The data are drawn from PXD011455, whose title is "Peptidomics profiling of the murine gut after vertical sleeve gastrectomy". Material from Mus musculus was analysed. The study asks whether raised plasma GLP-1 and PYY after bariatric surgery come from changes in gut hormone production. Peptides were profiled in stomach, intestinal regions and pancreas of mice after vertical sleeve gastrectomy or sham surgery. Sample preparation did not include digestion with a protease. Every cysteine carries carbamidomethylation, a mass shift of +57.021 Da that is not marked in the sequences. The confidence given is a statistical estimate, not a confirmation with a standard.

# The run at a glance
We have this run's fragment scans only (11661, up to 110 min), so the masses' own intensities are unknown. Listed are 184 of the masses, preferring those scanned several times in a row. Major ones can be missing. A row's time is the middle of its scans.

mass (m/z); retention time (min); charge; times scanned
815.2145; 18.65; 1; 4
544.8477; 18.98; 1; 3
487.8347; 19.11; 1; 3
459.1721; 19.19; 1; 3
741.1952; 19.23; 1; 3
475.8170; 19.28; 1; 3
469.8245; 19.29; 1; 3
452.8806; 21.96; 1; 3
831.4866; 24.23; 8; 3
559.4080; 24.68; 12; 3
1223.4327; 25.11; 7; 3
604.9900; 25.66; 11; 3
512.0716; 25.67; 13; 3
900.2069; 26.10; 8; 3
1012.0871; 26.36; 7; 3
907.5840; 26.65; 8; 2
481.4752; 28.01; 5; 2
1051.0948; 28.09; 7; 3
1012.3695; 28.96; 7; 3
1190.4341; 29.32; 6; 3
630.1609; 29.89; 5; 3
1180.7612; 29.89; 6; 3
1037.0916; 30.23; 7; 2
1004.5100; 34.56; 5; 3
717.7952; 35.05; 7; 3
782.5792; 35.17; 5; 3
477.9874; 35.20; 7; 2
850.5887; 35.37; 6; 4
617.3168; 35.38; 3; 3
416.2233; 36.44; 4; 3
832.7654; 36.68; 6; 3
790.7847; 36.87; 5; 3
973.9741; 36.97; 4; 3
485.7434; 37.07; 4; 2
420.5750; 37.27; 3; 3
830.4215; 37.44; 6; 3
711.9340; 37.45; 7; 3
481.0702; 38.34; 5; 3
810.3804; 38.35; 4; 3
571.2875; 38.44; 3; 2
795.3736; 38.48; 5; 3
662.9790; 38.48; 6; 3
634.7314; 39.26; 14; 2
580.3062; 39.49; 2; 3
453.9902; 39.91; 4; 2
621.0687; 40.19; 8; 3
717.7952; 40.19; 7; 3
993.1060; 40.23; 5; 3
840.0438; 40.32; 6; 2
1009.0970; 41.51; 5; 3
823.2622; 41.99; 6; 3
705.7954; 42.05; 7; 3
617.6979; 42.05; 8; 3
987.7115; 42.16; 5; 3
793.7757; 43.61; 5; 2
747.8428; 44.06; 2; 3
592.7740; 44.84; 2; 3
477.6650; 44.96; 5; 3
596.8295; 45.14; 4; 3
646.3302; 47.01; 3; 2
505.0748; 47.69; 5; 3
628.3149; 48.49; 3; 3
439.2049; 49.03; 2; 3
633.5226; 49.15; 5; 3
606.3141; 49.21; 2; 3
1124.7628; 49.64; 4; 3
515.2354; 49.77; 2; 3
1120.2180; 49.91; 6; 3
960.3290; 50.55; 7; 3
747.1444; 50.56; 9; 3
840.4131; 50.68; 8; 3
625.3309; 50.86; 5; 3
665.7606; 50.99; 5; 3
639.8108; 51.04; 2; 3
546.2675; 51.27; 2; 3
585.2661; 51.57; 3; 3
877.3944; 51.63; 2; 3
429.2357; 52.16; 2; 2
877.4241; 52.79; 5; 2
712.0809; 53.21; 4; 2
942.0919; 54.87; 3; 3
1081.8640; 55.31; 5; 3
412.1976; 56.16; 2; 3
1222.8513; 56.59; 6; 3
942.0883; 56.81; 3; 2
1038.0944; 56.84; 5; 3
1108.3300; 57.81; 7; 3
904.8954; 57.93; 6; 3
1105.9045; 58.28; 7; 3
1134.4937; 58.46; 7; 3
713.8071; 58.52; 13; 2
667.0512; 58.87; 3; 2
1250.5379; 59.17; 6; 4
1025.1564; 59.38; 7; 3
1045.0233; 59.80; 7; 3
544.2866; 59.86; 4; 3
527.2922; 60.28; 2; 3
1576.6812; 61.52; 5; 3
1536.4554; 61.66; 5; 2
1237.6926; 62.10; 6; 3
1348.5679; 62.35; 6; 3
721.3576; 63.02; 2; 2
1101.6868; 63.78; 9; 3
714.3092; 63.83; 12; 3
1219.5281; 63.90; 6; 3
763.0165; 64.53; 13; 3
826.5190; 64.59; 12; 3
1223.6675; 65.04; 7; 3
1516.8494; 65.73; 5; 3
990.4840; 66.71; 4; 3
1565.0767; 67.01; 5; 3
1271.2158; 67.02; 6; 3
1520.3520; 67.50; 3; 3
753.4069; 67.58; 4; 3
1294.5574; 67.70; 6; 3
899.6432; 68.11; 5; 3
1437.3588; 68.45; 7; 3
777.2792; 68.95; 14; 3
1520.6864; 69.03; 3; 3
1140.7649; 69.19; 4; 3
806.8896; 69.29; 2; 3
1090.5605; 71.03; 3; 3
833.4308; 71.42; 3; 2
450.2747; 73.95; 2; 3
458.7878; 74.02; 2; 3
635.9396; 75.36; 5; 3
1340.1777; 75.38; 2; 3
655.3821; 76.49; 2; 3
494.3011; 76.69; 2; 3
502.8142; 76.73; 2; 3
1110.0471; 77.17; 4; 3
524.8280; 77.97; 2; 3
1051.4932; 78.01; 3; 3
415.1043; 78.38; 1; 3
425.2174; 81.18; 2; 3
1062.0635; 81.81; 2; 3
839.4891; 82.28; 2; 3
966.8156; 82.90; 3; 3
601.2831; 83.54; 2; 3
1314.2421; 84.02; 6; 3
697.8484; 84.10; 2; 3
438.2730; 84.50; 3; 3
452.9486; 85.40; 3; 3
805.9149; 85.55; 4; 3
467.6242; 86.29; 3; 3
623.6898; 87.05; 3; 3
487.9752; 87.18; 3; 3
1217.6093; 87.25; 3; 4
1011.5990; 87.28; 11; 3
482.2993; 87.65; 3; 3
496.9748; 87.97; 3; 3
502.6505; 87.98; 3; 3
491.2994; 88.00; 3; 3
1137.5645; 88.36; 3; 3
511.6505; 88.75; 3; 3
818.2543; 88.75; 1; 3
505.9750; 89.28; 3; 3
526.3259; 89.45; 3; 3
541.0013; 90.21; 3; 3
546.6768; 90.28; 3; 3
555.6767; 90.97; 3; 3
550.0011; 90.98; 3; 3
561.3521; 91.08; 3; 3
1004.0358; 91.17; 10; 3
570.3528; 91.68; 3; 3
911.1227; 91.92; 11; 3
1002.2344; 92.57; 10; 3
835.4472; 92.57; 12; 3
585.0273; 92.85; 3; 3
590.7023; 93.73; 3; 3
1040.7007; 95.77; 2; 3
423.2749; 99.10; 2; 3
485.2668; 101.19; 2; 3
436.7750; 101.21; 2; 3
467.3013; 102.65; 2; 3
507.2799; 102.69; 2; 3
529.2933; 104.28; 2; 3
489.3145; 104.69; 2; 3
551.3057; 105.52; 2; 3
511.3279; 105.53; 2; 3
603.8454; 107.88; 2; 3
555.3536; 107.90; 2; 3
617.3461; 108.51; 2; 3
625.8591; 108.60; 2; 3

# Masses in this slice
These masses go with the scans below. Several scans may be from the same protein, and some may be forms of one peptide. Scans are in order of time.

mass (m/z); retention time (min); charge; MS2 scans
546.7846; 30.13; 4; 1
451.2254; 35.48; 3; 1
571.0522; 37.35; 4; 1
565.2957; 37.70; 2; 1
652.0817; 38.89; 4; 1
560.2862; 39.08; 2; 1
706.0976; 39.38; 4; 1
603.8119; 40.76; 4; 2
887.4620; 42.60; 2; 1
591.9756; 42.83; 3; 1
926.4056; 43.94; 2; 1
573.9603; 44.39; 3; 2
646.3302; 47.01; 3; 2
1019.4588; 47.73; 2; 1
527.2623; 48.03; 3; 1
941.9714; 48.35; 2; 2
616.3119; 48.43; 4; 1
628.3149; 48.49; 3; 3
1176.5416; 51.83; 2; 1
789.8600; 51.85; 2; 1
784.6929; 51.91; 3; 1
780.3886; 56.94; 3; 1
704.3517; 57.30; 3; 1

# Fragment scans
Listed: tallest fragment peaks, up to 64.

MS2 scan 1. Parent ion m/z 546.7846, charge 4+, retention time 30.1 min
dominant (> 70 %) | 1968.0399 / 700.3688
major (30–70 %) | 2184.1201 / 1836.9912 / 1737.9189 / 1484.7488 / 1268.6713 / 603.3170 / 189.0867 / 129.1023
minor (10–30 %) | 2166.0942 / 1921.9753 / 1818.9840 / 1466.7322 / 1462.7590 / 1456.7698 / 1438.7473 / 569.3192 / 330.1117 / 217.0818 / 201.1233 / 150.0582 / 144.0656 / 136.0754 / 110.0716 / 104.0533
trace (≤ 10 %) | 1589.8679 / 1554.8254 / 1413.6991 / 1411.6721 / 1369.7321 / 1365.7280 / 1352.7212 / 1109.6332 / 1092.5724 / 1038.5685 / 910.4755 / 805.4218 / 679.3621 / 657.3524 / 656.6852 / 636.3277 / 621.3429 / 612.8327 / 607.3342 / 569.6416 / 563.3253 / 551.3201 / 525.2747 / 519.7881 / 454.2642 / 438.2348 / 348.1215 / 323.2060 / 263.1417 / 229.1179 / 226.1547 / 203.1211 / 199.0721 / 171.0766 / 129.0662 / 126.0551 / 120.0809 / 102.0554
Match: DTMVKEQKGKGPGGAPPKDLM
Chance of being right: 0.99
Source protein: Gastrokine-1 (Gkn1, Q9CR36)
What each peak is: 700.3688 (y6); 1968.0399 (y19); 2184.1201 (parent); 1836.9912 (y18); 1484.7488 (b15); 189.0867 (a2); 603.3170 (y5); 1737.9189 (y17); 104.0533 (imm(M)); 1921.9753 (b19); 1818.9840 (y18-H2O); 217.0818 (b2); 1466.7322 (b15-H2O); 150.0582 (y1); 201.1233 (int(DL-CO)); 330.1117 (b3-H2O); 551.3201 (int(PPKDL)); 226.1547 (int(PK)); 323.2060 (int(PPK)); 1352.7212 (y14); 348.1215 (b3); 1413.6991 (b14); 656.6852 (y19^3+); 438.2348 (int(PPKD)); 263.1417 (y2); 199.0721 (b2-H2O); 129.0662 (int(GA)); 454.2642 (int(PKDL)); 229.1179 (int(DL)); 102.0554 (imm(E)); 805.4218 (y16^2+)

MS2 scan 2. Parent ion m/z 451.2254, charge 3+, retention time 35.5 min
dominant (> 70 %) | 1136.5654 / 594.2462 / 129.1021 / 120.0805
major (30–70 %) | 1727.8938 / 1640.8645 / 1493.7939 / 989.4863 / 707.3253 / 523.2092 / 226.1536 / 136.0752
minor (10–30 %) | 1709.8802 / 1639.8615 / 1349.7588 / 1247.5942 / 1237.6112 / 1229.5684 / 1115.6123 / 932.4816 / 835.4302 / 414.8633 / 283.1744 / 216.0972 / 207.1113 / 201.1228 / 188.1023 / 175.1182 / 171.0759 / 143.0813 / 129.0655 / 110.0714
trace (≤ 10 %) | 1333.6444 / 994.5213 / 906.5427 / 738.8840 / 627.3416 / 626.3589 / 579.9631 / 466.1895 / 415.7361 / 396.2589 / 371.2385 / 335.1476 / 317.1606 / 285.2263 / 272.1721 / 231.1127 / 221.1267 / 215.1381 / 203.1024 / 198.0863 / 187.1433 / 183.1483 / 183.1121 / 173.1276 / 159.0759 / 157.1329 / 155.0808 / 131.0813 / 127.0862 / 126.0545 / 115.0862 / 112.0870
Match: NTFGPKIAGMCR
Chance of being right: 0.99
Source protein: Gastrokine-1 (Gkn1, Q9CR36)
What each peak is: 1136.5654 (y10); 120.0805 (imm(F)); 594.2462 (y5); 523.2092 (y4); 707.3253 (y6); 226.1536 (int(PK)); 932.4816 (y8); 188.1023 (a2); 1237.6112 (y11); 175.1182 (y1); 835.4302 (y7); 283.1744 (int(GPK)); 216.0972 (b2); 129.0655 (int(AG)); 155.0808 (int(GP)); 335.1476 (y2); 127.0862 (int(GP-CO)); 396.2589 (int(GPKI)); 112.0870 (imm(R-NH3)); 466.1895 (y3); 198.0863 (b2-H2O)

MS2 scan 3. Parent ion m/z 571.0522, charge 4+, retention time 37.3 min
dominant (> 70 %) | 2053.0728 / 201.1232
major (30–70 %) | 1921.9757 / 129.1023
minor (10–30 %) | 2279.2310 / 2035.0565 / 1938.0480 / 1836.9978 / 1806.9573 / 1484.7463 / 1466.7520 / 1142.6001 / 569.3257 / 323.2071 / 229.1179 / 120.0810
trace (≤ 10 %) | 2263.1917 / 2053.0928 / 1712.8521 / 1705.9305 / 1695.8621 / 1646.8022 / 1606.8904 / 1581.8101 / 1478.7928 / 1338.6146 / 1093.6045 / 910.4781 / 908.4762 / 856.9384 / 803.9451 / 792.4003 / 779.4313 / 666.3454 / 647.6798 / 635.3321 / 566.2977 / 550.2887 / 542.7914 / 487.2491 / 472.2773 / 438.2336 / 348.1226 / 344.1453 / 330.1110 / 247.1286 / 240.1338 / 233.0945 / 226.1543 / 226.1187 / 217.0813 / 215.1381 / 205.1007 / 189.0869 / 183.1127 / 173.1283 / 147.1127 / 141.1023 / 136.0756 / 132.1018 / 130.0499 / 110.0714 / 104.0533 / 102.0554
Match: DLDTMVKEQKGKGPGGAPPKDL
Chance of being right: 0.99
Source protein: Gastrokine-1 (Gkn1, Q9CR36)
What each peak is: 2053.0728 (y20); 201.1232 (a2); 1938.0480 (y19); 2035.0565 (b20); 569.3257 (y5); 1836.9978 (y18); 229.1179 (b2); 323.2071 (int(PPK)); 1712.8521 (b17); 247.1286 (y2); 102.0554 (imm(E)); 1478.7928 (y15); 226.1543 (int(PK)); 1606.8904 (y16); 217.0813 (int(DT)); 330.1110 (int(DTM-H2O)); 1093.6045 (y12); 344.1453 (b3); 104.0533 (imm(M)); 226.1187 (int(GAP)); 908.4762 (y10); 348.1226 (int(DTM)); 189.0869 (int(DT-CO)); 803.9451 (y16^2+); 438.2336 (int(PPKD)); 472.2773 (y4); 205.1007 (int(TM-CO)); 233.0945 (int(TM)); 132.1018 (y1); 856.9384 (b17^2+); 910.4781 (y18-NH3^2+)

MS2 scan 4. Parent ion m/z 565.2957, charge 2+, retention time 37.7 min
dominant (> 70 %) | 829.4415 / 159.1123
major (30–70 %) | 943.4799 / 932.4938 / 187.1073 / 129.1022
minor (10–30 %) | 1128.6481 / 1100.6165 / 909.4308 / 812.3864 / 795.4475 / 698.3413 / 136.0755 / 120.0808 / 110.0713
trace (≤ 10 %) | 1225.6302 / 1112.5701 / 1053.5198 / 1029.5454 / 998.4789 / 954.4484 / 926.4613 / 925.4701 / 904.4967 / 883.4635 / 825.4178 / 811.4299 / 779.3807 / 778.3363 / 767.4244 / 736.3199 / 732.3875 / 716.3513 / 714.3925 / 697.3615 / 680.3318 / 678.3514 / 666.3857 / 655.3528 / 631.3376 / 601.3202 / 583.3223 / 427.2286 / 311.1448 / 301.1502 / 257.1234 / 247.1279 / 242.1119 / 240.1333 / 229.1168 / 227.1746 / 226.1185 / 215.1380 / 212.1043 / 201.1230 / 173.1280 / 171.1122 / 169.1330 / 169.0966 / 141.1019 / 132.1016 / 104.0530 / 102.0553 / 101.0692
Match: SVNPTRVEDL
Chance of being right: 0.98
Source protein: Gastrokine-1 (Gkn1, Q9CR36)
What each peak is: 829.4415 (y7); 159.1123 (a2); 943.4799 (y8); 187.1073 (b2); 698.3413 (int(PTRVED)); 925.4701 (y8-H2O); 732.3875 (y6); 132.1016 (y1); 301.1502 (b3); 247.1279 (y2); 883.4635 (b8); 102.0553 (imm(E)); 631.3376 (y5); 583.3223 (int(PTRVE)); 655.3528 (b6); 229.1168 (y2-H2O); 926.4613 (y8-NH3); 998.4789 (b9); 811.4299 (y7-H2O); 212.1043 (int(NP)); 169.0966 (b2-H2O)

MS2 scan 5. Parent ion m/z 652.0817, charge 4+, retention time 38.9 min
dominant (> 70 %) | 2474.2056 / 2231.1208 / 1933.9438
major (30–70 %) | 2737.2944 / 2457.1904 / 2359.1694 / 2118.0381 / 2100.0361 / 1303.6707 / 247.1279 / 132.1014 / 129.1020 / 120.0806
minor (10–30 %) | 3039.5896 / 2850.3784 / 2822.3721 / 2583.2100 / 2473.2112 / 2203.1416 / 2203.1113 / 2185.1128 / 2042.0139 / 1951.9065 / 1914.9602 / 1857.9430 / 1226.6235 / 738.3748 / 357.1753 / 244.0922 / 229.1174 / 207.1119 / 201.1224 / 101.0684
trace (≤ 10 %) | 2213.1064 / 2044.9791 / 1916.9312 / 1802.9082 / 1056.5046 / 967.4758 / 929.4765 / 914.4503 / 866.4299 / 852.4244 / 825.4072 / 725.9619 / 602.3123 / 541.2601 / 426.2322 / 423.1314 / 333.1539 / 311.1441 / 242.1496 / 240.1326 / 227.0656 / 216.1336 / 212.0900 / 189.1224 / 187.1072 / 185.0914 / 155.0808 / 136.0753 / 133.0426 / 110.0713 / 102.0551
Match: FSKKSCIVHRMNKDAMPSLQDL
Chance of being right: 0.90
Source protein: Gastrokine-1 (Gkn1, Q9CR36)
What each peak is: 2231.1208 (b19); 1933.9438 (b16); 2474.2056 (b21); 2118.0381 (b18); 2359.1694 (b20); 2100.0361 (b18-H2O); 2457.1904 (b21-NH3); 247.1279 (y2); 120.0806 (imm(F)); 132.1014 (y1); 2203.1113 (a19); 201.1224 (int(SL)); 1226.6235 (b10-NH3); 244.0922 (int(QD)); 357.1753 (y3-H2O); 229.1174 (y2-H2O); 207.1119 (a2); 541.2601 (int(PSLQD)); 1802.9082 (b15); 967.4758 (b16^2+); 110.0713 (imm(H)); 133.0426 (imm(C(cam))); 2213.1064 (b19-H2O); 185.0914 (int(PS)); 866.4299 (b14^2+); 825.4072 (b21^3+); 1916.9312 (b16-NH3); 242.1496 (int(LQ)); 426.2322 (int(PSLQ)); 216.1336 (int(SK))

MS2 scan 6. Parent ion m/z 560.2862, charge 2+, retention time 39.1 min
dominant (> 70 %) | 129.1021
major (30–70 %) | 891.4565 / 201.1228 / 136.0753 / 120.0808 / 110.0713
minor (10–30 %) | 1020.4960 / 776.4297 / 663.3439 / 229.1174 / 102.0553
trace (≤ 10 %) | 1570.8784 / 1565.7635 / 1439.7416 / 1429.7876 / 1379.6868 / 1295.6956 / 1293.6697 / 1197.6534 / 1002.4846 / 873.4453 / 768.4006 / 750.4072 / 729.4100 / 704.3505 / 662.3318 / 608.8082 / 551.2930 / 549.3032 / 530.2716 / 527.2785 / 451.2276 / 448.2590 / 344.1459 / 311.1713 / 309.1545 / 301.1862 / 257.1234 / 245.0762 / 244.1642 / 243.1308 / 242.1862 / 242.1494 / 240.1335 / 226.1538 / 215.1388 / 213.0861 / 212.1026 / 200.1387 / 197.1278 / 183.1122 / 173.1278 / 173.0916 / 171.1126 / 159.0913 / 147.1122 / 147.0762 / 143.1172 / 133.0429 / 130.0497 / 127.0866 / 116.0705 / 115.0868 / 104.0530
Match: VEDLNTFGPK
Chance of being right: 0.99
Source protein: Gastrokine-1 (Gkn1, Q9CR36)
What each peak is: 129.1021 (y1-H2O); 891.4565 (y8); 201.1228 (a2); 120.0808 (imm(F)); 102.0553 (imm(E)); 1020.4960 (y9); 229.1174 (b2); 776.4297 (y7); 663.3439 (y6); 301.1862 (y3); 344.1459 (b3); 226.1538 (y2-H2O); 549.3032 (y5); 244.1642 (y2); 448.2590 (y4); 147.1122 (y1); 1002.4846 (y9-H2O); 873.4453 (y8-H2O)

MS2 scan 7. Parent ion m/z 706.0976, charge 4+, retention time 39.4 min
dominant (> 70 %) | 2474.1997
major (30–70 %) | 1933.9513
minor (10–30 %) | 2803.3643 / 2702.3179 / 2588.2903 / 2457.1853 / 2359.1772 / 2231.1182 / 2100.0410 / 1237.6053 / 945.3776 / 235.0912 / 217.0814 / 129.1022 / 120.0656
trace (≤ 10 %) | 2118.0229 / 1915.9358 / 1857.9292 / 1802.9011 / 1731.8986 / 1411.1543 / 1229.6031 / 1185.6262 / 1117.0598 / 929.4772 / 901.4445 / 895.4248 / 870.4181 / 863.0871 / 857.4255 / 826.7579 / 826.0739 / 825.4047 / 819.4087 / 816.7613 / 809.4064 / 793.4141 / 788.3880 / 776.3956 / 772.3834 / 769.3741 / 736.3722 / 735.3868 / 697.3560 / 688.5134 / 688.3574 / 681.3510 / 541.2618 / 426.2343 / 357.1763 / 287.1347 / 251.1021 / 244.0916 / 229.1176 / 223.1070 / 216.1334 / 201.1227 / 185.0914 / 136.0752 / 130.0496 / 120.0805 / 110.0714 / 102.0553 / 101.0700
Compared with scan 5, the neutral mass is about 216.06 Da heavier. Recurring here: that scan's b15, b16, b18, b19, b20, b21 and b21^3+.
Match: FSKKSCIVHRMNKDAMPSLQDLDT
Chance of being right: 0.90
Source protein: Gastrokine-1 (Gkn1, Q9CR36)
What each peak is: 2474.1997 (b21); 1933.9513 (b16); 2359.1772 (b20); 2702.3179 (b23); 2231.1182 (b19); 120.0656 (y1); 217.0814 (y2-H2O); 2457.1853 (b21-NH3); 2100.0410 (b18-H2O); 235.0912 (y2); 1237.6053 (b21^2+); 120.0805 (imm(F)); 541.2618 (int(PSLQD)); 201.1227 (int(SL)); 825.4047 (b21^3+); 901.4445 (b23^3+); 102.0553 (y1-H2O); 110.0714 (imm(H)); 229.1176 (int(DL)); 101.0700 (imm(Q)); 244.0916 (int(QD)); 1915.9358 (b16-H2O); 185.0914 (int(PS)); 1802.9011 (b15); 357.1763 (int(LQD)); 857.4255 (b14-H2O^2+); 426.2343 (int(PSLQ)); 736.3722 (b12-NH3^2+); 2118.0229 (b18); 870.4181 (y8-H2O); 216.1334 (int(SK))

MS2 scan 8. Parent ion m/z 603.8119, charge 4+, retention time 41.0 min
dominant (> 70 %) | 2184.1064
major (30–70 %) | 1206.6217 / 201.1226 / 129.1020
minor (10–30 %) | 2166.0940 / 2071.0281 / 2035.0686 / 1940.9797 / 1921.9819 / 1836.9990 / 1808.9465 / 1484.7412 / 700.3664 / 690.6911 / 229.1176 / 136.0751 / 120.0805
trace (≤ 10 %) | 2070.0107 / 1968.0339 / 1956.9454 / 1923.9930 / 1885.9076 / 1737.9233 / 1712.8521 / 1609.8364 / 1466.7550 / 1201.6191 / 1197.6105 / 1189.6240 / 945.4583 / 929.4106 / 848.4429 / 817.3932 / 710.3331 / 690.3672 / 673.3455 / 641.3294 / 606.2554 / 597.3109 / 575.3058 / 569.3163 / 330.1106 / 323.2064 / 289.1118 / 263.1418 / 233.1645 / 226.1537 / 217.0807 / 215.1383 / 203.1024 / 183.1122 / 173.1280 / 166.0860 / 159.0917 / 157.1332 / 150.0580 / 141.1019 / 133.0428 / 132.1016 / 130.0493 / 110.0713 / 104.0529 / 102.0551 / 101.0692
Relative to scan 3, this peptide measures about 131.04 Da heavier. Shared peaks include that scan's b2, b17 and b20. Shifted by that mass: scan 3's y1 to 263.1418 (y2 here), y5 to 700.3664 (y6 here), y15 to 1609.8364 (y16 here), y16 to 1737.9233 (y17 here), y18 to 1968.0339 (y19 here).
Match: DLDTMVKEQKGKGPGGAPPKDLM
Chance of being right: 0.90
Source protein: Gastrokine-1 (Gkn1, Q9CR36)
What each peak is: 2184.1064 (y21); 201.1226 (a2); 1206.6217 (y13-H2O); 2035.0686 (b20); 700.3664 (y6); 229.1176 (b2); 1836.9990 (y18); 2166.0940 (y21-H2O); 690.3672 (y20^3+); 1968.0339 (y19); 102.0551 (imm(E)); 1712.8521 (b17); 1737.9233 (y17); 104.0529 (imm(M)); 1609.8364 (y16); 101.0692 (imm(Q)); 150.0580 (y1); 575.3058 (y12-H2O^2+); 323.2064 (int(PPK)); 226.1537 (int(PK)); 217.0807 (int(DT)); 263.1418 (y2)

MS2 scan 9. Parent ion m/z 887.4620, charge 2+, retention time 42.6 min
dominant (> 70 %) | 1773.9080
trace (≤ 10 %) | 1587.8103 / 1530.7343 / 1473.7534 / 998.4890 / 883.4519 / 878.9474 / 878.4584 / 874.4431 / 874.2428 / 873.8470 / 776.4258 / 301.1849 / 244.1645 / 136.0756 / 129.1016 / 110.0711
Compared with scan 4, the neutral mass is about 644.33 Da heavier. Shared peaks include scan 4's b8 and b9. Shifted by that mass: that scan's y1 to 776.4258 (y7 here), y8 to 1587.8103 (y14 here).
Match: SVNPTRVEDLNTFGPK
Chance of being right: 0.90
Source protein: Gastrokine-1 (Gkn1, Q9CR36)
What each peak is: 1773.9080 (parent); 129.1016 (y1-H2O); 998.4890 (b9); 874.4431 (y8-NH3); 1530.7343 (b14); 301.1849 (y3); 878.9474 (parent-NH3^2+); 776.4258 (y7); 244.1645 (y2); 878.4584 (parent-H2O^2+); 883.4519 (b8); 1473.7534 (b13); 1587.8103 (y14)

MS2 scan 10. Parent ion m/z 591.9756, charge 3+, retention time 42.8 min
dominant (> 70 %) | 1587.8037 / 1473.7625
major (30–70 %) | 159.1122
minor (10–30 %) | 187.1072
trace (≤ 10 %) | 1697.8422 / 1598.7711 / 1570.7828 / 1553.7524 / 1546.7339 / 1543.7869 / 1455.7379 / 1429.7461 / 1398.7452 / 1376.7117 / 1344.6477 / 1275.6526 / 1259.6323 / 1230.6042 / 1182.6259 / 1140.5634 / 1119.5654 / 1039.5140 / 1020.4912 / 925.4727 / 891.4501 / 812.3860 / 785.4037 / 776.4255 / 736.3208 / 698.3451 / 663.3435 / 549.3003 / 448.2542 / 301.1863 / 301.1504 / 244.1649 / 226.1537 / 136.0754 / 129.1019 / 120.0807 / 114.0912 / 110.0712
The same neutral mass as scan 9, at another charge and at about the same time. The peaks in common include scan 9's y2, y3, y7 and y14.
Match: SVNPTRVEDLNTFGPK
Chance of being right: 0.99
Source protein: Gastrokine-1 (Gkn1, Q9CR36)
What each peak is: 1587.8037 (y14); 159.1122 (a2); 187.1072 (b2); 1570.7828 (y14-NH3); 301.1863 (y3); 776.4255 (y7); 1376.7117 (y12); 129.1019 (y1-H2O); 244.1649 (y2); 663.3435 (y6); 120.0807 (imm(F)); 448.2542 (y4); 891.4501 (y8); 549.3003 (y5); 698.3451 (int(PTRVED)); 301.1504 (b3); 785.4037 (y14-H2O^2+); 226.1537 (y2-H2O); 1275.6526 (y11); 1119.5654 (y10); 1020.4912 (y9)

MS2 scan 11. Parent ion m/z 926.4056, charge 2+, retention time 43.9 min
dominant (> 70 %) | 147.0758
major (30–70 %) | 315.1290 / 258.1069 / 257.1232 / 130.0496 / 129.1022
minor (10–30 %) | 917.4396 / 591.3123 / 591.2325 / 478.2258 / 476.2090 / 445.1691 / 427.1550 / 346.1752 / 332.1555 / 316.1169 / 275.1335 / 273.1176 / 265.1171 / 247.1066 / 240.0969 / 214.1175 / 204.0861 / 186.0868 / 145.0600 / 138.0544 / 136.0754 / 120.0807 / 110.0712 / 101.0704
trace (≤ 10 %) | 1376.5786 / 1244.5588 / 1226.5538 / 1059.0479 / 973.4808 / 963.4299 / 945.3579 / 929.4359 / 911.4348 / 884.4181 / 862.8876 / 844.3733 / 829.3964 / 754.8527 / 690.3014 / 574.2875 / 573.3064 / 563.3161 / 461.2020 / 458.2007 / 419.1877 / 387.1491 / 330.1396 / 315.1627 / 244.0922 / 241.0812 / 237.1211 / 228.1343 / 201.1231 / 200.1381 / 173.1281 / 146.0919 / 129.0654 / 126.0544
Match: YTVNINGNDGNVDGSGQQ
Chance of being right: 0.99
Source protein: Gastrokine-1 (Gkn1, Q9CR36)
What each peak is: 147.0758 (y1); 130.0496 (y1-NH3); 257.1232 (y2-H2O); 258.1069 (y2-NH3); 315.1290 (y3-NH3); 101.0704 (imm(Q)); 136.0754 (imm(Y)); 346.1752 (b3-H2O); 591.3123 (b5); 247.1066 (b2-H2O); 265.1171 (b2); 332.1555 (y3); 591.2325 (y6); 478.2258 (b4); 186.0868 (int(GQ)); 214.1175 (int(VN)); 273.1176 (int(SGQ)); 476.2090 (y5); 145.0600 (int(GS)); 275.1335 (y2); 563.3161 (a5); 330.1396 (int(GSGQ)); 419.1877 (y4); 1244.5588 (b12-NH3); 201.1231 (int(TV)); 690.3014 (y7); 458.2007 (y5-H2O); 237.1211 (a2); 574.2875 (b5-NH3); 129.0654 (y1-H2O); 200.1381 (int(NI-CO)); 315.1627 (int(TVN)); 461.2020 (b4-NH3); 573.3064 (b5-H2O); 173.1281 (int(TV-CO)); 228.1343 (int(NI))

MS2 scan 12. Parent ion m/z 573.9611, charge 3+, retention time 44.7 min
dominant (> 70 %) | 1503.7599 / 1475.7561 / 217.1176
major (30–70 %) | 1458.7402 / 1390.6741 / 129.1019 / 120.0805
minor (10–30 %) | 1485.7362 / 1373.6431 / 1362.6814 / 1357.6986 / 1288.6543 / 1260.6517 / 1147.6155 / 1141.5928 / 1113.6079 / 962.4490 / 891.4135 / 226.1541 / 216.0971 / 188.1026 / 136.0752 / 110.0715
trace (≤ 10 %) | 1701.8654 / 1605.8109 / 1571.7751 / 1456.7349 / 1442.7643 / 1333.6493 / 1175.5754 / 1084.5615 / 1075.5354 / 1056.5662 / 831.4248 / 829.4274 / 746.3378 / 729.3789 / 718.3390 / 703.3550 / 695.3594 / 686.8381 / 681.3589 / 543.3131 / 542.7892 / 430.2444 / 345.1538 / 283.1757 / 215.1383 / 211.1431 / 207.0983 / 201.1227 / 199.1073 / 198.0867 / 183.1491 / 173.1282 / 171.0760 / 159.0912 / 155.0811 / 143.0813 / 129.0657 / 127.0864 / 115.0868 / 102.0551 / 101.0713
Against scan 2, this peptide measures about 368.21 Da heavier. The peaks in common include that scan's b2. Moved by the same mass: scan 2's y2 to 703.3550 (y6 here), y4 to 891.4135 (y8 here), y5 to 962.4490 (y9 here), y6 to 1075.5354 (y10 here), y11 to 1605.8109 (y15 here).
Match: NTFGPKIAGMCRGIPT
Chance of being right: 0.99
Source protein: Gastrokine-1 (Gkn1, Q9CR36)
What each peak is: 1475.7561 (a14); 1503.7599 (b14); 217.1176 (y2); 1390.6741 (b13); 120.0805 (imm(F)); 962.4490 (y9); 188.1026 (a2); 1357.6986 (y13); 891.4135 (y8); 1485.7362 (b14-H2O); 216.0971 (b2); 226.1541 (int(PK)); 1362.6814 (a13); 1373.6431 (b13-NH3); 703.3550 (y6); 1075.5354 (y10); 102.0551 (y1-H2O); 1333.6493 (b12); 1605.8109 (y15); 129.0657 (int(AG)); 199.1073 (y2-H2O); 283.1757 (int(GPK)); 183.1491 (int(IP-CO)); 345.1538 (b3-H2O); 198.0867 (b2-H2O); 101.0713 (int(AG-CO)); 155.0811 (int(GP)); 211.1431 (int(IP)); 127.0864 (int(GP-CO)); 430.2444 (int(FGPK)); 686.8381 (b13-H2O^2+)

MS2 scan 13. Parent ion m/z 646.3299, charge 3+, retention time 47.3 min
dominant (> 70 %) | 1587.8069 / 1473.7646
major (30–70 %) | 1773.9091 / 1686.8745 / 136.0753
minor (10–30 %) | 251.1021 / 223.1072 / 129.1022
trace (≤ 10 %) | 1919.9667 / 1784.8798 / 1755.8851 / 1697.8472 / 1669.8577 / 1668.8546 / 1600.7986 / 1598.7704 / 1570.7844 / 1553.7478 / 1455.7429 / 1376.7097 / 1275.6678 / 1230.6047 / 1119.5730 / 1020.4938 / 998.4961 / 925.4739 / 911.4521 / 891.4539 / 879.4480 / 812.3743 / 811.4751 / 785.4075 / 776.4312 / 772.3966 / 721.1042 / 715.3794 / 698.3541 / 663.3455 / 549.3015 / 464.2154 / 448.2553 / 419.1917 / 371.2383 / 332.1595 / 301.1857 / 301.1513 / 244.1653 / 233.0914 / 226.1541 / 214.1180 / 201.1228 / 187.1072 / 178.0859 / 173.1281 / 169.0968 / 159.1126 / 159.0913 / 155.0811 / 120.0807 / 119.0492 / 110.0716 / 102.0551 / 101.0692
Against scan 9, the neutral mass is about 163.06 Da heavier. The peaks in common include that scan's y2, y3, y7 and y14.
Match: YSVNPTRVEDLNTFGPK
Chance of being right: 0.99
Source protein: Gastrokine-1 (Gkn1, Q9CR36)
What each peak is: 1473.7646 (y13); 1587.8069 (y14); 1686.8745 (y15); 1773.9091 (y16); 136.0753 (imm(Y)); 223.1072 (a2); 251.1021 (b2); 129.1022 (y1-H2O); 120.0807 (imm(F)); 301.1857 (y3); 332.1595 (b3-H2O); 1570.7844 (y14-NH3); 776.4312 (y7); 233.0914 (b2-H2O); 1455.7429 (y13-H2O); 244.1653 (y2); 1755.8851 (y16-H2O); 891.4539 (y8); 1376.7097 (y12); 663.3455 (y6); 448.2553 (y4); 214.1180 (int(VN)); 159.1126 (int(SV-CO)); 1275.6678 (y11); 1669.8577 (y15-NH3); 102.0551 (imm(E)); 549.3015 (y5); 226.1541 (y2-H2O); 464.2154 (b4); 1119.5730 (y10); 1020.4938 (y9); 785.4075 (y14-H2O^2+); 169.0968 (int(SV-H2O)); 301.1513 (int(SVN)); 187.1072 (int(SV)); 1668.8546 (y15-H2O); 155.0811 (int(GP))

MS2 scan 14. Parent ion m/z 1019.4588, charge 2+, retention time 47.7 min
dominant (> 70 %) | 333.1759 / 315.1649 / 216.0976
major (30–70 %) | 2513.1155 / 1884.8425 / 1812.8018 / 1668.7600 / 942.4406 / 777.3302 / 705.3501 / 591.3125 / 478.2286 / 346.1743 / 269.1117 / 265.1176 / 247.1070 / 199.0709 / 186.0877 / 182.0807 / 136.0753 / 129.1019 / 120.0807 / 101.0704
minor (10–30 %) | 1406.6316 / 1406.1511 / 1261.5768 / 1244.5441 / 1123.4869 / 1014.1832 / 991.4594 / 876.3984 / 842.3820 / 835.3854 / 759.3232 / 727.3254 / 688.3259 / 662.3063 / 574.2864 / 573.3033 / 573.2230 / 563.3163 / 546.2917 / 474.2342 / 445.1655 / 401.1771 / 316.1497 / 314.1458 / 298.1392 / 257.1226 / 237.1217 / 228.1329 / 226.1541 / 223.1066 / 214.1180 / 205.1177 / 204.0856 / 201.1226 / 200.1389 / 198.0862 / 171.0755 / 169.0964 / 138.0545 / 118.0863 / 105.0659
Relative to scan 11, this peptide measures about 186.11 Da heavier. Recurring here: scan 11's b2, b4 and b5. Moved by the same mass: that scan's y1 to 333.1759 (y3 here), y5 to 662.3063 (y7 here), y6 to 777.3302 (y8 here), y7 to 876.3984 (y9 here).
Match: YTVNINGNDGNVDGSGQQSV
Chance of being right: 0.99
Source protein: Gastrokine-1 (Gkn1, Q9CR36)
What each peak is: 315.1649 (y3-H2O); 333.1759 (y3); 216.0976 (int(QS)); 478.2286 (b4); 136.0753 (imm(Y)); 346.1743 (b3-H2O); 247.1070 (b2-H2O); 591.3125 (b5); 101.0704 (imm(Q)); 186.0877 (int(GQ)); 265.1176 (b2); 705.3501 (b6); 777.3302 (y8); 205.1177 (y2); 314.1458 (int(GQQ)); 198.0862 (int(QS-H2O)); 662.3063 (y7); 214.1180 (int(VN)); 574.2864 (b5-NH3); 118.0863 (y1); 257.1226 (int(QQ)); 316.1497 (y3-NH3); 563.3163 (a5); 876.3984 (y9); 201.1226 (int(TV)); 1244.5441 (b12-NH3); 1261.5768 (b12); 237.1217 (a2); 200.1389 (int(NI-CO)); 401.1771 (int(SGQQ)); 688.3259 (b6-NH3); 228.1329 (int(NI)); 573.3033 (b5-H2O); 759.3232 (y8-H2O)

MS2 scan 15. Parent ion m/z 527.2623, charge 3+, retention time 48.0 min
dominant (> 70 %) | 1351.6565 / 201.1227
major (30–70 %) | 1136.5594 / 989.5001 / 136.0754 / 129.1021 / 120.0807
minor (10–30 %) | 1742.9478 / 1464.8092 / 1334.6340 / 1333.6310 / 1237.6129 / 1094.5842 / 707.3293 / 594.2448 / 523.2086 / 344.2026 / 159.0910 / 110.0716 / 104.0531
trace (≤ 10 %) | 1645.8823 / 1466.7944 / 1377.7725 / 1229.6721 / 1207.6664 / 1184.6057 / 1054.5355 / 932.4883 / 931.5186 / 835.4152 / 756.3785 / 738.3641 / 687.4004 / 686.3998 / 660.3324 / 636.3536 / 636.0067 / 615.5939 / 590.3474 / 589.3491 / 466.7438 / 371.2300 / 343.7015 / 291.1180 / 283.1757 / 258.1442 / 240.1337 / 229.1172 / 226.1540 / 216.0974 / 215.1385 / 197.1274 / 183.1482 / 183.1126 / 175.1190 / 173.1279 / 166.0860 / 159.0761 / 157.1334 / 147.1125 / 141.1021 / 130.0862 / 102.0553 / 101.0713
Compared with scan 2, this peptide measures about 228.11 Da heavier. The peaks in common include that scan's y1, y4, y5, y6, y7, y8, y10 and y11.
Match: DLNTFGPKIAGMCR
Chance of being right: 0.99
Source protein: Gastrokine-1 (Gkn1, Q9CR36)
What each peak is: 1351.6565 (y12); 201.1227 (a2); 120.0807 (imm(F)); 1136.5594 (y10); 989.5001 (y9); 1237.6129 (y11); 1334.6340 (y12-NH3); 1333.6310 (y12-H2O); 594.2448 (y5); 707.3293 (y6); 104.0531 (imm(M)); 523.2086 (y4); 229.1172 (b2); 932.4883 (y8); 226.1540 (int(PK)); 216.0974 (int(NT)); 466.7438 (y8^2+); 835.4152 (y7); 175.1190 (y1); 283.1757 (int(GPK))

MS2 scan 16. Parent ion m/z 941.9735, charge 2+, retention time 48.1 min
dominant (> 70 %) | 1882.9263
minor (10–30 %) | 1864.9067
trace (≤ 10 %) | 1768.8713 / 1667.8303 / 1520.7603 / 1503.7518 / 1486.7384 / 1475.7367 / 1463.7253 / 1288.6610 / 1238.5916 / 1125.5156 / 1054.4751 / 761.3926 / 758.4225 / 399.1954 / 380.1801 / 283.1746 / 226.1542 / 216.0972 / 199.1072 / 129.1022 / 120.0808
Compared with scan 12, the neutral mass is about 163.07 Da heavier. Shared peaks include that scan's b2 and b14. Moved by the same mass: that scan's y2 to 380.1801 (y3 here), y8 to 1054.4751 (y9 here), y9 to 1125.5156 (y10 here), y10 to 1238.5916 (y11 here), y13 to 1520.7603 (y14 here).
Match: NTFGPKIAGMCRGIPTY
Chance of being right: 0.99
Source protein: Gastrokine-1 (Gkn1, Q9CR36)
What each peak is: 1882.9263 (parent); 1503.7518 (b14); 1125.5156 (y10); 380.1801 (y3); 1667.8303 (y15); 1054.4751 (y9); 1463.7253 (y13); 1238.5916 (y11); 120.0808 (imm(F)); 758.4225 (b7); 216.0972 (b2); 1768.8713 (y16); 1520.7603 (y14); 283.1746 (int(GPK)); 1486.7384 (b14-NH3)

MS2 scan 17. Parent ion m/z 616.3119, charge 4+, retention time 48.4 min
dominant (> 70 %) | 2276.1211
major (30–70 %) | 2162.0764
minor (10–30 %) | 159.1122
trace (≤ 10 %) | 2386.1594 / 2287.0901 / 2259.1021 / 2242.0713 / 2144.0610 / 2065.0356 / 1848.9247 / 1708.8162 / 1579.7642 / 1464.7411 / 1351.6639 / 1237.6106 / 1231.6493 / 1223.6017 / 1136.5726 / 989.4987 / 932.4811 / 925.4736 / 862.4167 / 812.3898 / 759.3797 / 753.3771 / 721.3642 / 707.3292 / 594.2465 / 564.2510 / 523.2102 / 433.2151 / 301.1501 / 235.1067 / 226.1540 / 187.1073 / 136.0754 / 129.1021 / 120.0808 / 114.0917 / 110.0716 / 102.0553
Compared with scan 9, this peptide measures about 688.31 Da heavier. Shifted by that mass: scan 9's y2 to 932.4811 (y8 here), y3 to 989.4987 (y9 here), y7 to 1464.7411 (y13 here), y14 to 2276.1211 (y20 here).
Match: SVNPTRVEDLNTFGPKIAGMCR
Chance of being right: 0.99
Source protein: Gastrokine-1 (Gkn1, Q9CR36)
What each peak is: 2276.1211 (y20); 2162.0764 (y19); 159.1122 (a2); 2259.1021 (y20-NH3); 989.4987 (y9); 187.1073 (b2); 120.0808 (imm(F)); 1464.7411 (y13); 2144.0610 (y19-H2O); 932.4811 (y8); 1136.5726 (y10); 707.3292 (y6); 2065.0356 (y18); 594.2465 (y5); 1237.6106 (y11); 1351.6639 (y12); 759.3797 (y20^3+); 1579.7642 (y14); 523.2102 (y4); 721.3642 (y19^3+); 226.1540 (int(PK)); 301.1501 (b3); 102.0553 (imm(E)); 1708.8162 (y15)

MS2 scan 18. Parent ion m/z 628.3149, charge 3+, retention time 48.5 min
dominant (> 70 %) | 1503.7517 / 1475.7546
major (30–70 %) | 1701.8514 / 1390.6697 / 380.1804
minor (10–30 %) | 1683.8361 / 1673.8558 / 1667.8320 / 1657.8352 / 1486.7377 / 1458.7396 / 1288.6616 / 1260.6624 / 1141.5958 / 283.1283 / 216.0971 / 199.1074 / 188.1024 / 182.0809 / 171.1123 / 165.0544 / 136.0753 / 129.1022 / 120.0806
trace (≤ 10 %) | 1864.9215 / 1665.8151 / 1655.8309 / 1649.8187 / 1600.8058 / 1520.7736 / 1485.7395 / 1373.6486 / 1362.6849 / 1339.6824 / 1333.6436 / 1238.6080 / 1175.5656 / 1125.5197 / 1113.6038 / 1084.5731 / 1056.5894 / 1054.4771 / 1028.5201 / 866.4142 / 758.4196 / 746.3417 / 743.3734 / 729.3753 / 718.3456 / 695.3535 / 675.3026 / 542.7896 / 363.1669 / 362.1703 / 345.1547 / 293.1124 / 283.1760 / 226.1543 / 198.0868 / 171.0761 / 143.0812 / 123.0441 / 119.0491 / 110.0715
Same neutral mass as scan 16, at another charge and at about the same time. Recurring here: that scan's b7, b14, y3, y9, y10, y11, y14 and y15.
Match: NTFGPKIAGMCRGIPTY
Chance of being right: 0.98
Source protein: Gastrokine-1 (Gkn1, Q9CR36)
What each peak is: 1503.7517 (b14); 1475.7546 (a14); 1701.8514 (b16); 1390.6697 (b13); 380.1804 (y3); 182.0809 (y1); 136.0753 (imm(Y)); 1683.8361 (b16-H2O); 1486.7377 (b14-NH3); 199.1074 (int(PT)); 1667.8320 (y15); 1673.8558 (a16); 120.0806 (imm(F)); 171.1123 (int(GI)); 216.0971 (b2); 188.1024 (a2); 283.1283 (y2); 1373.6486 (b13-NH3); 226.1543 (int(PK)); 1333.6436 (b12); 362.1703 (y3-H2O); 1125.5197 (y10); 1054.4771 (y9); 1649.8187 (y15-H2O); 1520.7736 (y14); 283.1760 (int(GPK)); 743.3734 (b14-H2O^2+); 866.4142 (y7); 1238.6080 (y11); 345.1547 (b3-H2O); 1600.8058 (b15); 198.0868 (b2-H2O); 758.4196 (b7); 363.1669 (b3); 1485.7395 (b14-H2O)

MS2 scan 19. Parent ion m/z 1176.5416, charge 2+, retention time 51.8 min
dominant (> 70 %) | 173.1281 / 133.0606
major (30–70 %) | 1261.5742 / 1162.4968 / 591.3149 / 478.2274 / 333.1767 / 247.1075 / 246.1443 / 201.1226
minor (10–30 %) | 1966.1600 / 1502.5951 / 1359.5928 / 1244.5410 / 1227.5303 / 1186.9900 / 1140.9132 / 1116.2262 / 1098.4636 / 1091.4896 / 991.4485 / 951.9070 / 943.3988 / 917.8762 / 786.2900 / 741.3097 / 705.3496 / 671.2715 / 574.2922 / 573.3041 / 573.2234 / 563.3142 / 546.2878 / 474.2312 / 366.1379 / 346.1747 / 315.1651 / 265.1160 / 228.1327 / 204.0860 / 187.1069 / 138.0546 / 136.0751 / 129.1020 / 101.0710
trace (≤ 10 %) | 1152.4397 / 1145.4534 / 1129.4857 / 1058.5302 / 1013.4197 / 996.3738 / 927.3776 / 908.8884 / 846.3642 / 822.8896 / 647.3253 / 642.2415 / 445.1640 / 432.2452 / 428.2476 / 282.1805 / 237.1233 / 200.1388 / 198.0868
Compared with scan 14, the neutral mass is about 314.17 Da heavier. Shared peaks include that scan's b2, b4, b5, b6 and b12. Moved by the same mass: that scan's y1 to 432.2452 (y4 here), y8 to 1091.4896 (y11 here).
Match: YTVNINGNDGNVDGSGQQSVSIN
Chance of being right: 0.99
Source protein: Gastrokine-1 (Gkn1, Q9CR36)
What each peak is: 133.0606 (y1); 173.1281 (int(TV-CO)); 201.1226 (int(TV)); 591.3149 (b5); 333.1767 (y3); 478.2274 (b4); 1261.5742 (b12); 246.1443 (y2); 1162.4968 (b11); 247.1075 (b2-H2O); 346.1747 (b3-H2O); 705.3496 (b6); 1244.5410 (b12-NH3); 136.0751 (imm(Y)); 315.1651 (y3-H2O); 574.2922 (b5-NH3); 991.4485 (b9); 101.0710 (imm(Q)); 265.1160 (b2); 1359.5928 (b13-NH3); 573.3041 (b5-H2O); 563.3142 (a5); 1091.4896 (y11); 187.1069 (int(SV)); 228.1327 (y2-H2O); 432.2452 (y4); 428.2476 (int(TVNI)); 237.1233 (a2); 647.3253 (y6)

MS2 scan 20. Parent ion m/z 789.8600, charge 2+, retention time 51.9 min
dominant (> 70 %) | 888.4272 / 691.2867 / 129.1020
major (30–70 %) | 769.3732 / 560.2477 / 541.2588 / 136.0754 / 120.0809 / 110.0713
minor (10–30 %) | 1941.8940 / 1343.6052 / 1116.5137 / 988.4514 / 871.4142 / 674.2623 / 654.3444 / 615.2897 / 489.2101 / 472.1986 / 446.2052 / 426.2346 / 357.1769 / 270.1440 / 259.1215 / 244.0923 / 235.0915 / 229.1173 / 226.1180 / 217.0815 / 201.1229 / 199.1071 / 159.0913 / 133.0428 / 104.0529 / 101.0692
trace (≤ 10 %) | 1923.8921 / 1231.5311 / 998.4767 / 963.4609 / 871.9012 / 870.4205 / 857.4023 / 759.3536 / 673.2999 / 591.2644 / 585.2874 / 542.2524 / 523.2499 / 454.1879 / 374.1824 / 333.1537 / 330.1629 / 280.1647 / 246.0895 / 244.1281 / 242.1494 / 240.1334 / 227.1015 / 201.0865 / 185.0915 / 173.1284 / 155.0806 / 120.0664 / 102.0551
Compared with scan 7, the neutral mass is about 1242.66 Da lighter. Shared peaks include that scan's y1 and y2. Shifted by that mass: scan 7's b15 to 560.2477 (b5 here), b16 to 691.2867 (b6 here), b19 to 988.4514 (b9 here), b20 to 1116.5137 (b10 here), b21 to 1231.5311 (b11 here).
Match: MNKDAMPSLQDLDT
Chance of being right: 0.99
Source protein: Gastrokine-1 (Gkn1, Q9CR36)
What each peak is: 691.2867 (b6); 888.4272 (y8); 541.2588 (int(PSLQD)); 560.2477 (b5); 217.0815 (y2-H2O); 426.2346 (int(PSLQ)); 235.0915 (y2); 104.0529 (imm(M)); 101.0692 (imm(Q)); 446.2052 (int(KDAM)); 988.4514 (b9); 489.2101 (b4); 654.3444 (int(PSLQDL)); 357.1769 (int(LQD)); 674.2623 (b6-NH3); 1116.5137 (b10); 472.1986 (int(QDLD)); 102.0551 (y1-H2O); 1231.5311 (b11); 120.0664 (y1); 246.0895 (b2); 330.1629 (y3-H2O); 591.2644 (y5); 374.1824 (b3); 870.4205 (y8-H2O)

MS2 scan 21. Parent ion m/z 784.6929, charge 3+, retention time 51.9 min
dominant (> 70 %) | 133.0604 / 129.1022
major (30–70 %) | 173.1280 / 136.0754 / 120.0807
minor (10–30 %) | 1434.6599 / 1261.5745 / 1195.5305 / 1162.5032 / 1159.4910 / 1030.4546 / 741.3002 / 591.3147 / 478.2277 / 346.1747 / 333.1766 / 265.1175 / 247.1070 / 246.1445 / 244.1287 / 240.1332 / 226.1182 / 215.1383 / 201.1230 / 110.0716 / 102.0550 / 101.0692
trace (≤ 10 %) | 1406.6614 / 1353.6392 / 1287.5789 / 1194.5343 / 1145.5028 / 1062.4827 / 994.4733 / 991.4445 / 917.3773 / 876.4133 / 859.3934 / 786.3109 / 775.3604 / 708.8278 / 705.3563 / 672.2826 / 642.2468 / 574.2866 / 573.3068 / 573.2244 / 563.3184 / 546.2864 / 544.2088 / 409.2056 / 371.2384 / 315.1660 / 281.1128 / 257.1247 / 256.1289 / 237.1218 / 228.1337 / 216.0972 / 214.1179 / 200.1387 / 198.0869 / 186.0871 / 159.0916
Same neutral mass as scan 19, in a different charge state and at about the same time. Recurring here: that scan's b5, b6, b9, b11, b12, y1, y2 and y3.
Match: YTVNINGNDGNVDGSGQQSVSIN
Chance of being right: 0.99
Source protein: Gastrokine-1 (Gkn1, Q9CR36)
What each peak is: 133.0604 (y1); 136.0754 (imm(Y)); 591.3147 (b5); 246.1445 (y2); 1261.5745 (b12); 478.2277 (b4); 1162.5032 (b11); 346.1747 (b3-H2O); 101.0692 (imm(Q)); 265.1175 (b2); 1030.4546 (b10-H2O); 247.1070 (b2-H2O); 333.1766 (y3); 563.3184 (a5); 237.1218 (a2); 705.3563 (b6); 1287.5789 (y13-NH3); 574.2866 (b5-NH3); 859.3934 (b8-NH3); 228.1337 (y2-H2O); 573.3068 (b5-H2O); 876.4133 (b8); 315.1660 (y3-H2O); 991.4445 (b9)

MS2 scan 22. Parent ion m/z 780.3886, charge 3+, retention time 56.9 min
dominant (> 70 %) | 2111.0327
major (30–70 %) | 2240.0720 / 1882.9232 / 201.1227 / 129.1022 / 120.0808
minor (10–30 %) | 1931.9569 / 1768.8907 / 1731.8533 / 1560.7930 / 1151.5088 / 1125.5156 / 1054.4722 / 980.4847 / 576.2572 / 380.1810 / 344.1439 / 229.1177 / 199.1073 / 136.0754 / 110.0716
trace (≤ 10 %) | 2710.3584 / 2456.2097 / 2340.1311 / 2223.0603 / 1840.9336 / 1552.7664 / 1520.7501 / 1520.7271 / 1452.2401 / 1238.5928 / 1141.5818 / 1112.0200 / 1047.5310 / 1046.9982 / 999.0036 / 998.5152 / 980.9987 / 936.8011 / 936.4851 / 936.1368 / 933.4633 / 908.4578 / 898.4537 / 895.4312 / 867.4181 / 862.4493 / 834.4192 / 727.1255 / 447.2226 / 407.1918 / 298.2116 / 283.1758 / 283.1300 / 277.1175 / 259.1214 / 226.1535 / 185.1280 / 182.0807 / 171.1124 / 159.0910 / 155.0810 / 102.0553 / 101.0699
Relative to scan 16, the neutral mass is about 456.21 Da heavier. The peaks in common include that scan's y3, y9, y10, y11, y14 and y16.
Match: VEDLNTFGPKIAGMCRGIPTY
Chance of being right: 0.99
Source protein: Gastrokine-1 (Gkn1, Q9CR36)
What each peak is: 2111.0327 (y19); 2240.0720 (y20); 1882.9232 (y17); 201.1227 (a2); 120.0808 (imm(F)); 136.0754 (imm(Y)); 229.1177 (b2); 380.1810 (y3); 344.1439 (b3); 1768.8907 (y16); 1054.4722 (y9); 1125.5156 (y10); 980.4847 (b18^2+); 199.1073 (int(PT)); 102.0553 (imm(E)); 2223.0603 (y20-NH3); 1520.7501 (y14); 998.5152 (y18^2+); 185.1280 (int(IA)); 182.0807 (y1); 171.1124 (int(GI)); 834.4192 (y15^2+); 155.0810 (int(GP)); 1112.0200 (y20-NH3^2+); 933.4633 (y17-NH3^2+); 226.1535 (int(PK)); 1238.5928 (y11); 283.1300 (y2); 283.1758 (int(GPK)); 895.4312 (b16^2+)

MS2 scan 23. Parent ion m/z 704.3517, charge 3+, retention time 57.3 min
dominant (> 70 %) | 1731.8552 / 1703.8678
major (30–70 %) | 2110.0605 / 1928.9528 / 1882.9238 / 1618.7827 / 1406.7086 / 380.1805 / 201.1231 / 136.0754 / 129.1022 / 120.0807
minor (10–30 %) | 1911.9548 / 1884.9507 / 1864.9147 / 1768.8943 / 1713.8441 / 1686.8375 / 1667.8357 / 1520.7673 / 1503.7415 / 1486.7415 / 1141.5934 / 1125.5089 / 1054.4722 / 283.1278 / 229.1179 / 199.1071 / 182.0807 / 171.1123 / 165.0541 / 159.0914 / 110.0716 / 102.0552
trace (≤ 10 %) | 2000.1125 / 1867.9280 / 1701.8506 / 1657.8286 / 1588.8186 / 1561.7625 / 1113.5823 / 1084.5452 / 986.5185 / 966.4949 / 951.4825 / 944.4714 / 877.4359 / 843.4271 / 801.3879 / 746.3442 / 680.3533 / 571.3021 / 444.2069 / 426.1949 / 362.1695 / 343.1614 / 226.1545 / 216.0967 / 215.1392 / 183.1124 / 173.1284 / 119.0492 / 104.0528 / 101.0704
Compared with scan 16, this peptide measures about 228.10 Da heavier. Shared peaks include scan 16's y3, y9, y10, y14, y15 and y16. Shifted by that mass: scan 16's b2 to 444.2069 (b4 here), b7 to 986.5185 (b9 here), b14 to 1731.8552 (b16 here).
Match: DLNTFGPKIAGMCRGIPTY
Chance of being right: 0.99
Source protein: Gastrokine-1 (Gkn1, Q9CR36)
What each peak is: 1731.8552 (b16); 1703.8678 (a16); 201.1231 (a2); 136.0754 (imm(Y)); 380.1805 (y3); 120.0807 (imm(F)); 1882.9238 (y17); 1618.7827 (b15); 182.0807 (y1); 199.1071 (int(PT)); 1667.8357 (y15); 1864.9147 (y17-H2O); 1503.7415 (y14-NH3); 1520.7673 (y14); 1713.8441 (b16-H2O); 229.1179 (b2); 171.1123 (int(GI)); 1768.8943 (y16); 1125.5089 (y10); 1911.9548 (b18-H2O); 283.1278 (y2); 1054.4722 (y9); 226.1545 (int(PK)); 444.2069 (b4); 426.1949 (b4-H2O); 1561.7625 (b14); 216.0967 (int(NT)); 343.1614 (b3); 362.1695 (y3-H2O); 801.3879 (b15-NH3^2+); 104.0528 (imm(M)); 986.5185 (b9)

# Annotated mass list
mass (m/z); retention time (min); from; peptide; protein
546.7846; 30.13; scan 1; DTMVKEQKGKGPGGAPPKDLM; Gkn1
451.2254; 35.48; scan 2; NTFGPKIAGMCR; Gkn1
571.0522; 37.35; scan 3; DLDTMVKEQKGKGPGGAPPKDL; Gkn1
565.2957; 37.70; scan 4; SVNPTRVEDL; Gkn1
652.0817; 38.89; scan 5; FSKKSCIVHRMNKDAMPSLQDL; Gkn1
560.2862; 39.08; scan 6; VEDLNTFGPK; Gkn1
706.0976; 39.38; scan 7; FSKKSCIVHRMNKDAMPSLQDLDT; Gkn1
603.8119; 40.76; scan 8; DLDTMVKEQKGKGPGGAPPKDLM; Gkn1
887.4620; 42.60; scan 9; SVNPTRVEDLNTFGPK; Gkn1
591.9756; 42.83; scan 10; SVNPTRVEDLNTFGPK; Gkn1
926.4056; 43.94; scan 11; YTVNINGNDGNVDGSGQQ; Gkn1
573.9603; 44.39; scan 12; NTFGPKIAGMCRGIPT; Gkn1
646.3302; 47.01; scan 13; YSVNPTRVEDLNTFGPK; Gkn1
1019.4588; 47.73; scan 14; YTVNINGNDGNVDGSGQQSV; Gkn1
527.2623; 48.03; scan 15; DLNTFGPKIAGMCR; Gkn1
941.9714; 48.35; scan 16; NTFGPKIAGMCRGIPTY; Gkn1
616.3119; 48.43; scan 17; SVNPTRVEDLNTFGPKIAGMCR; Gkn1
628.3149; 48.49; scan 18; NTFGPKIAGMCRGIPTY; Gkn1
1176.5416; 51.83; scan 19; YTVNINGNDGNVDGSGQQSVSIN; Gkn1
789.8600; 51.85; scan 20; MNKDAMPSLQDLDT; Gkn1
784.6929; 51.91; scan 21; YTVNINGNDGNVDGSGQQSVSIN; Gkn1
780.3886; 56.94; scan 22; VEDLNTFGPKIAGMCRGIPTY; Gkn1
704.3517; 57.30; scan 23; DLNTFGPKIAGMCRGIPTY; Gkn1

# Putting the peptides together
- Scans 1, 2, 3, 4, 5, 6, 7, 8, 9, 10, 11, 12, 13, 14, 15, 16, 17, 18, 19, 20, 21, 22 and 23: 20 peptides of Gastrokine-1 (Gkn1, Q9CR36). These scans cover residues 21-43 and 76-146 of its 184 residues.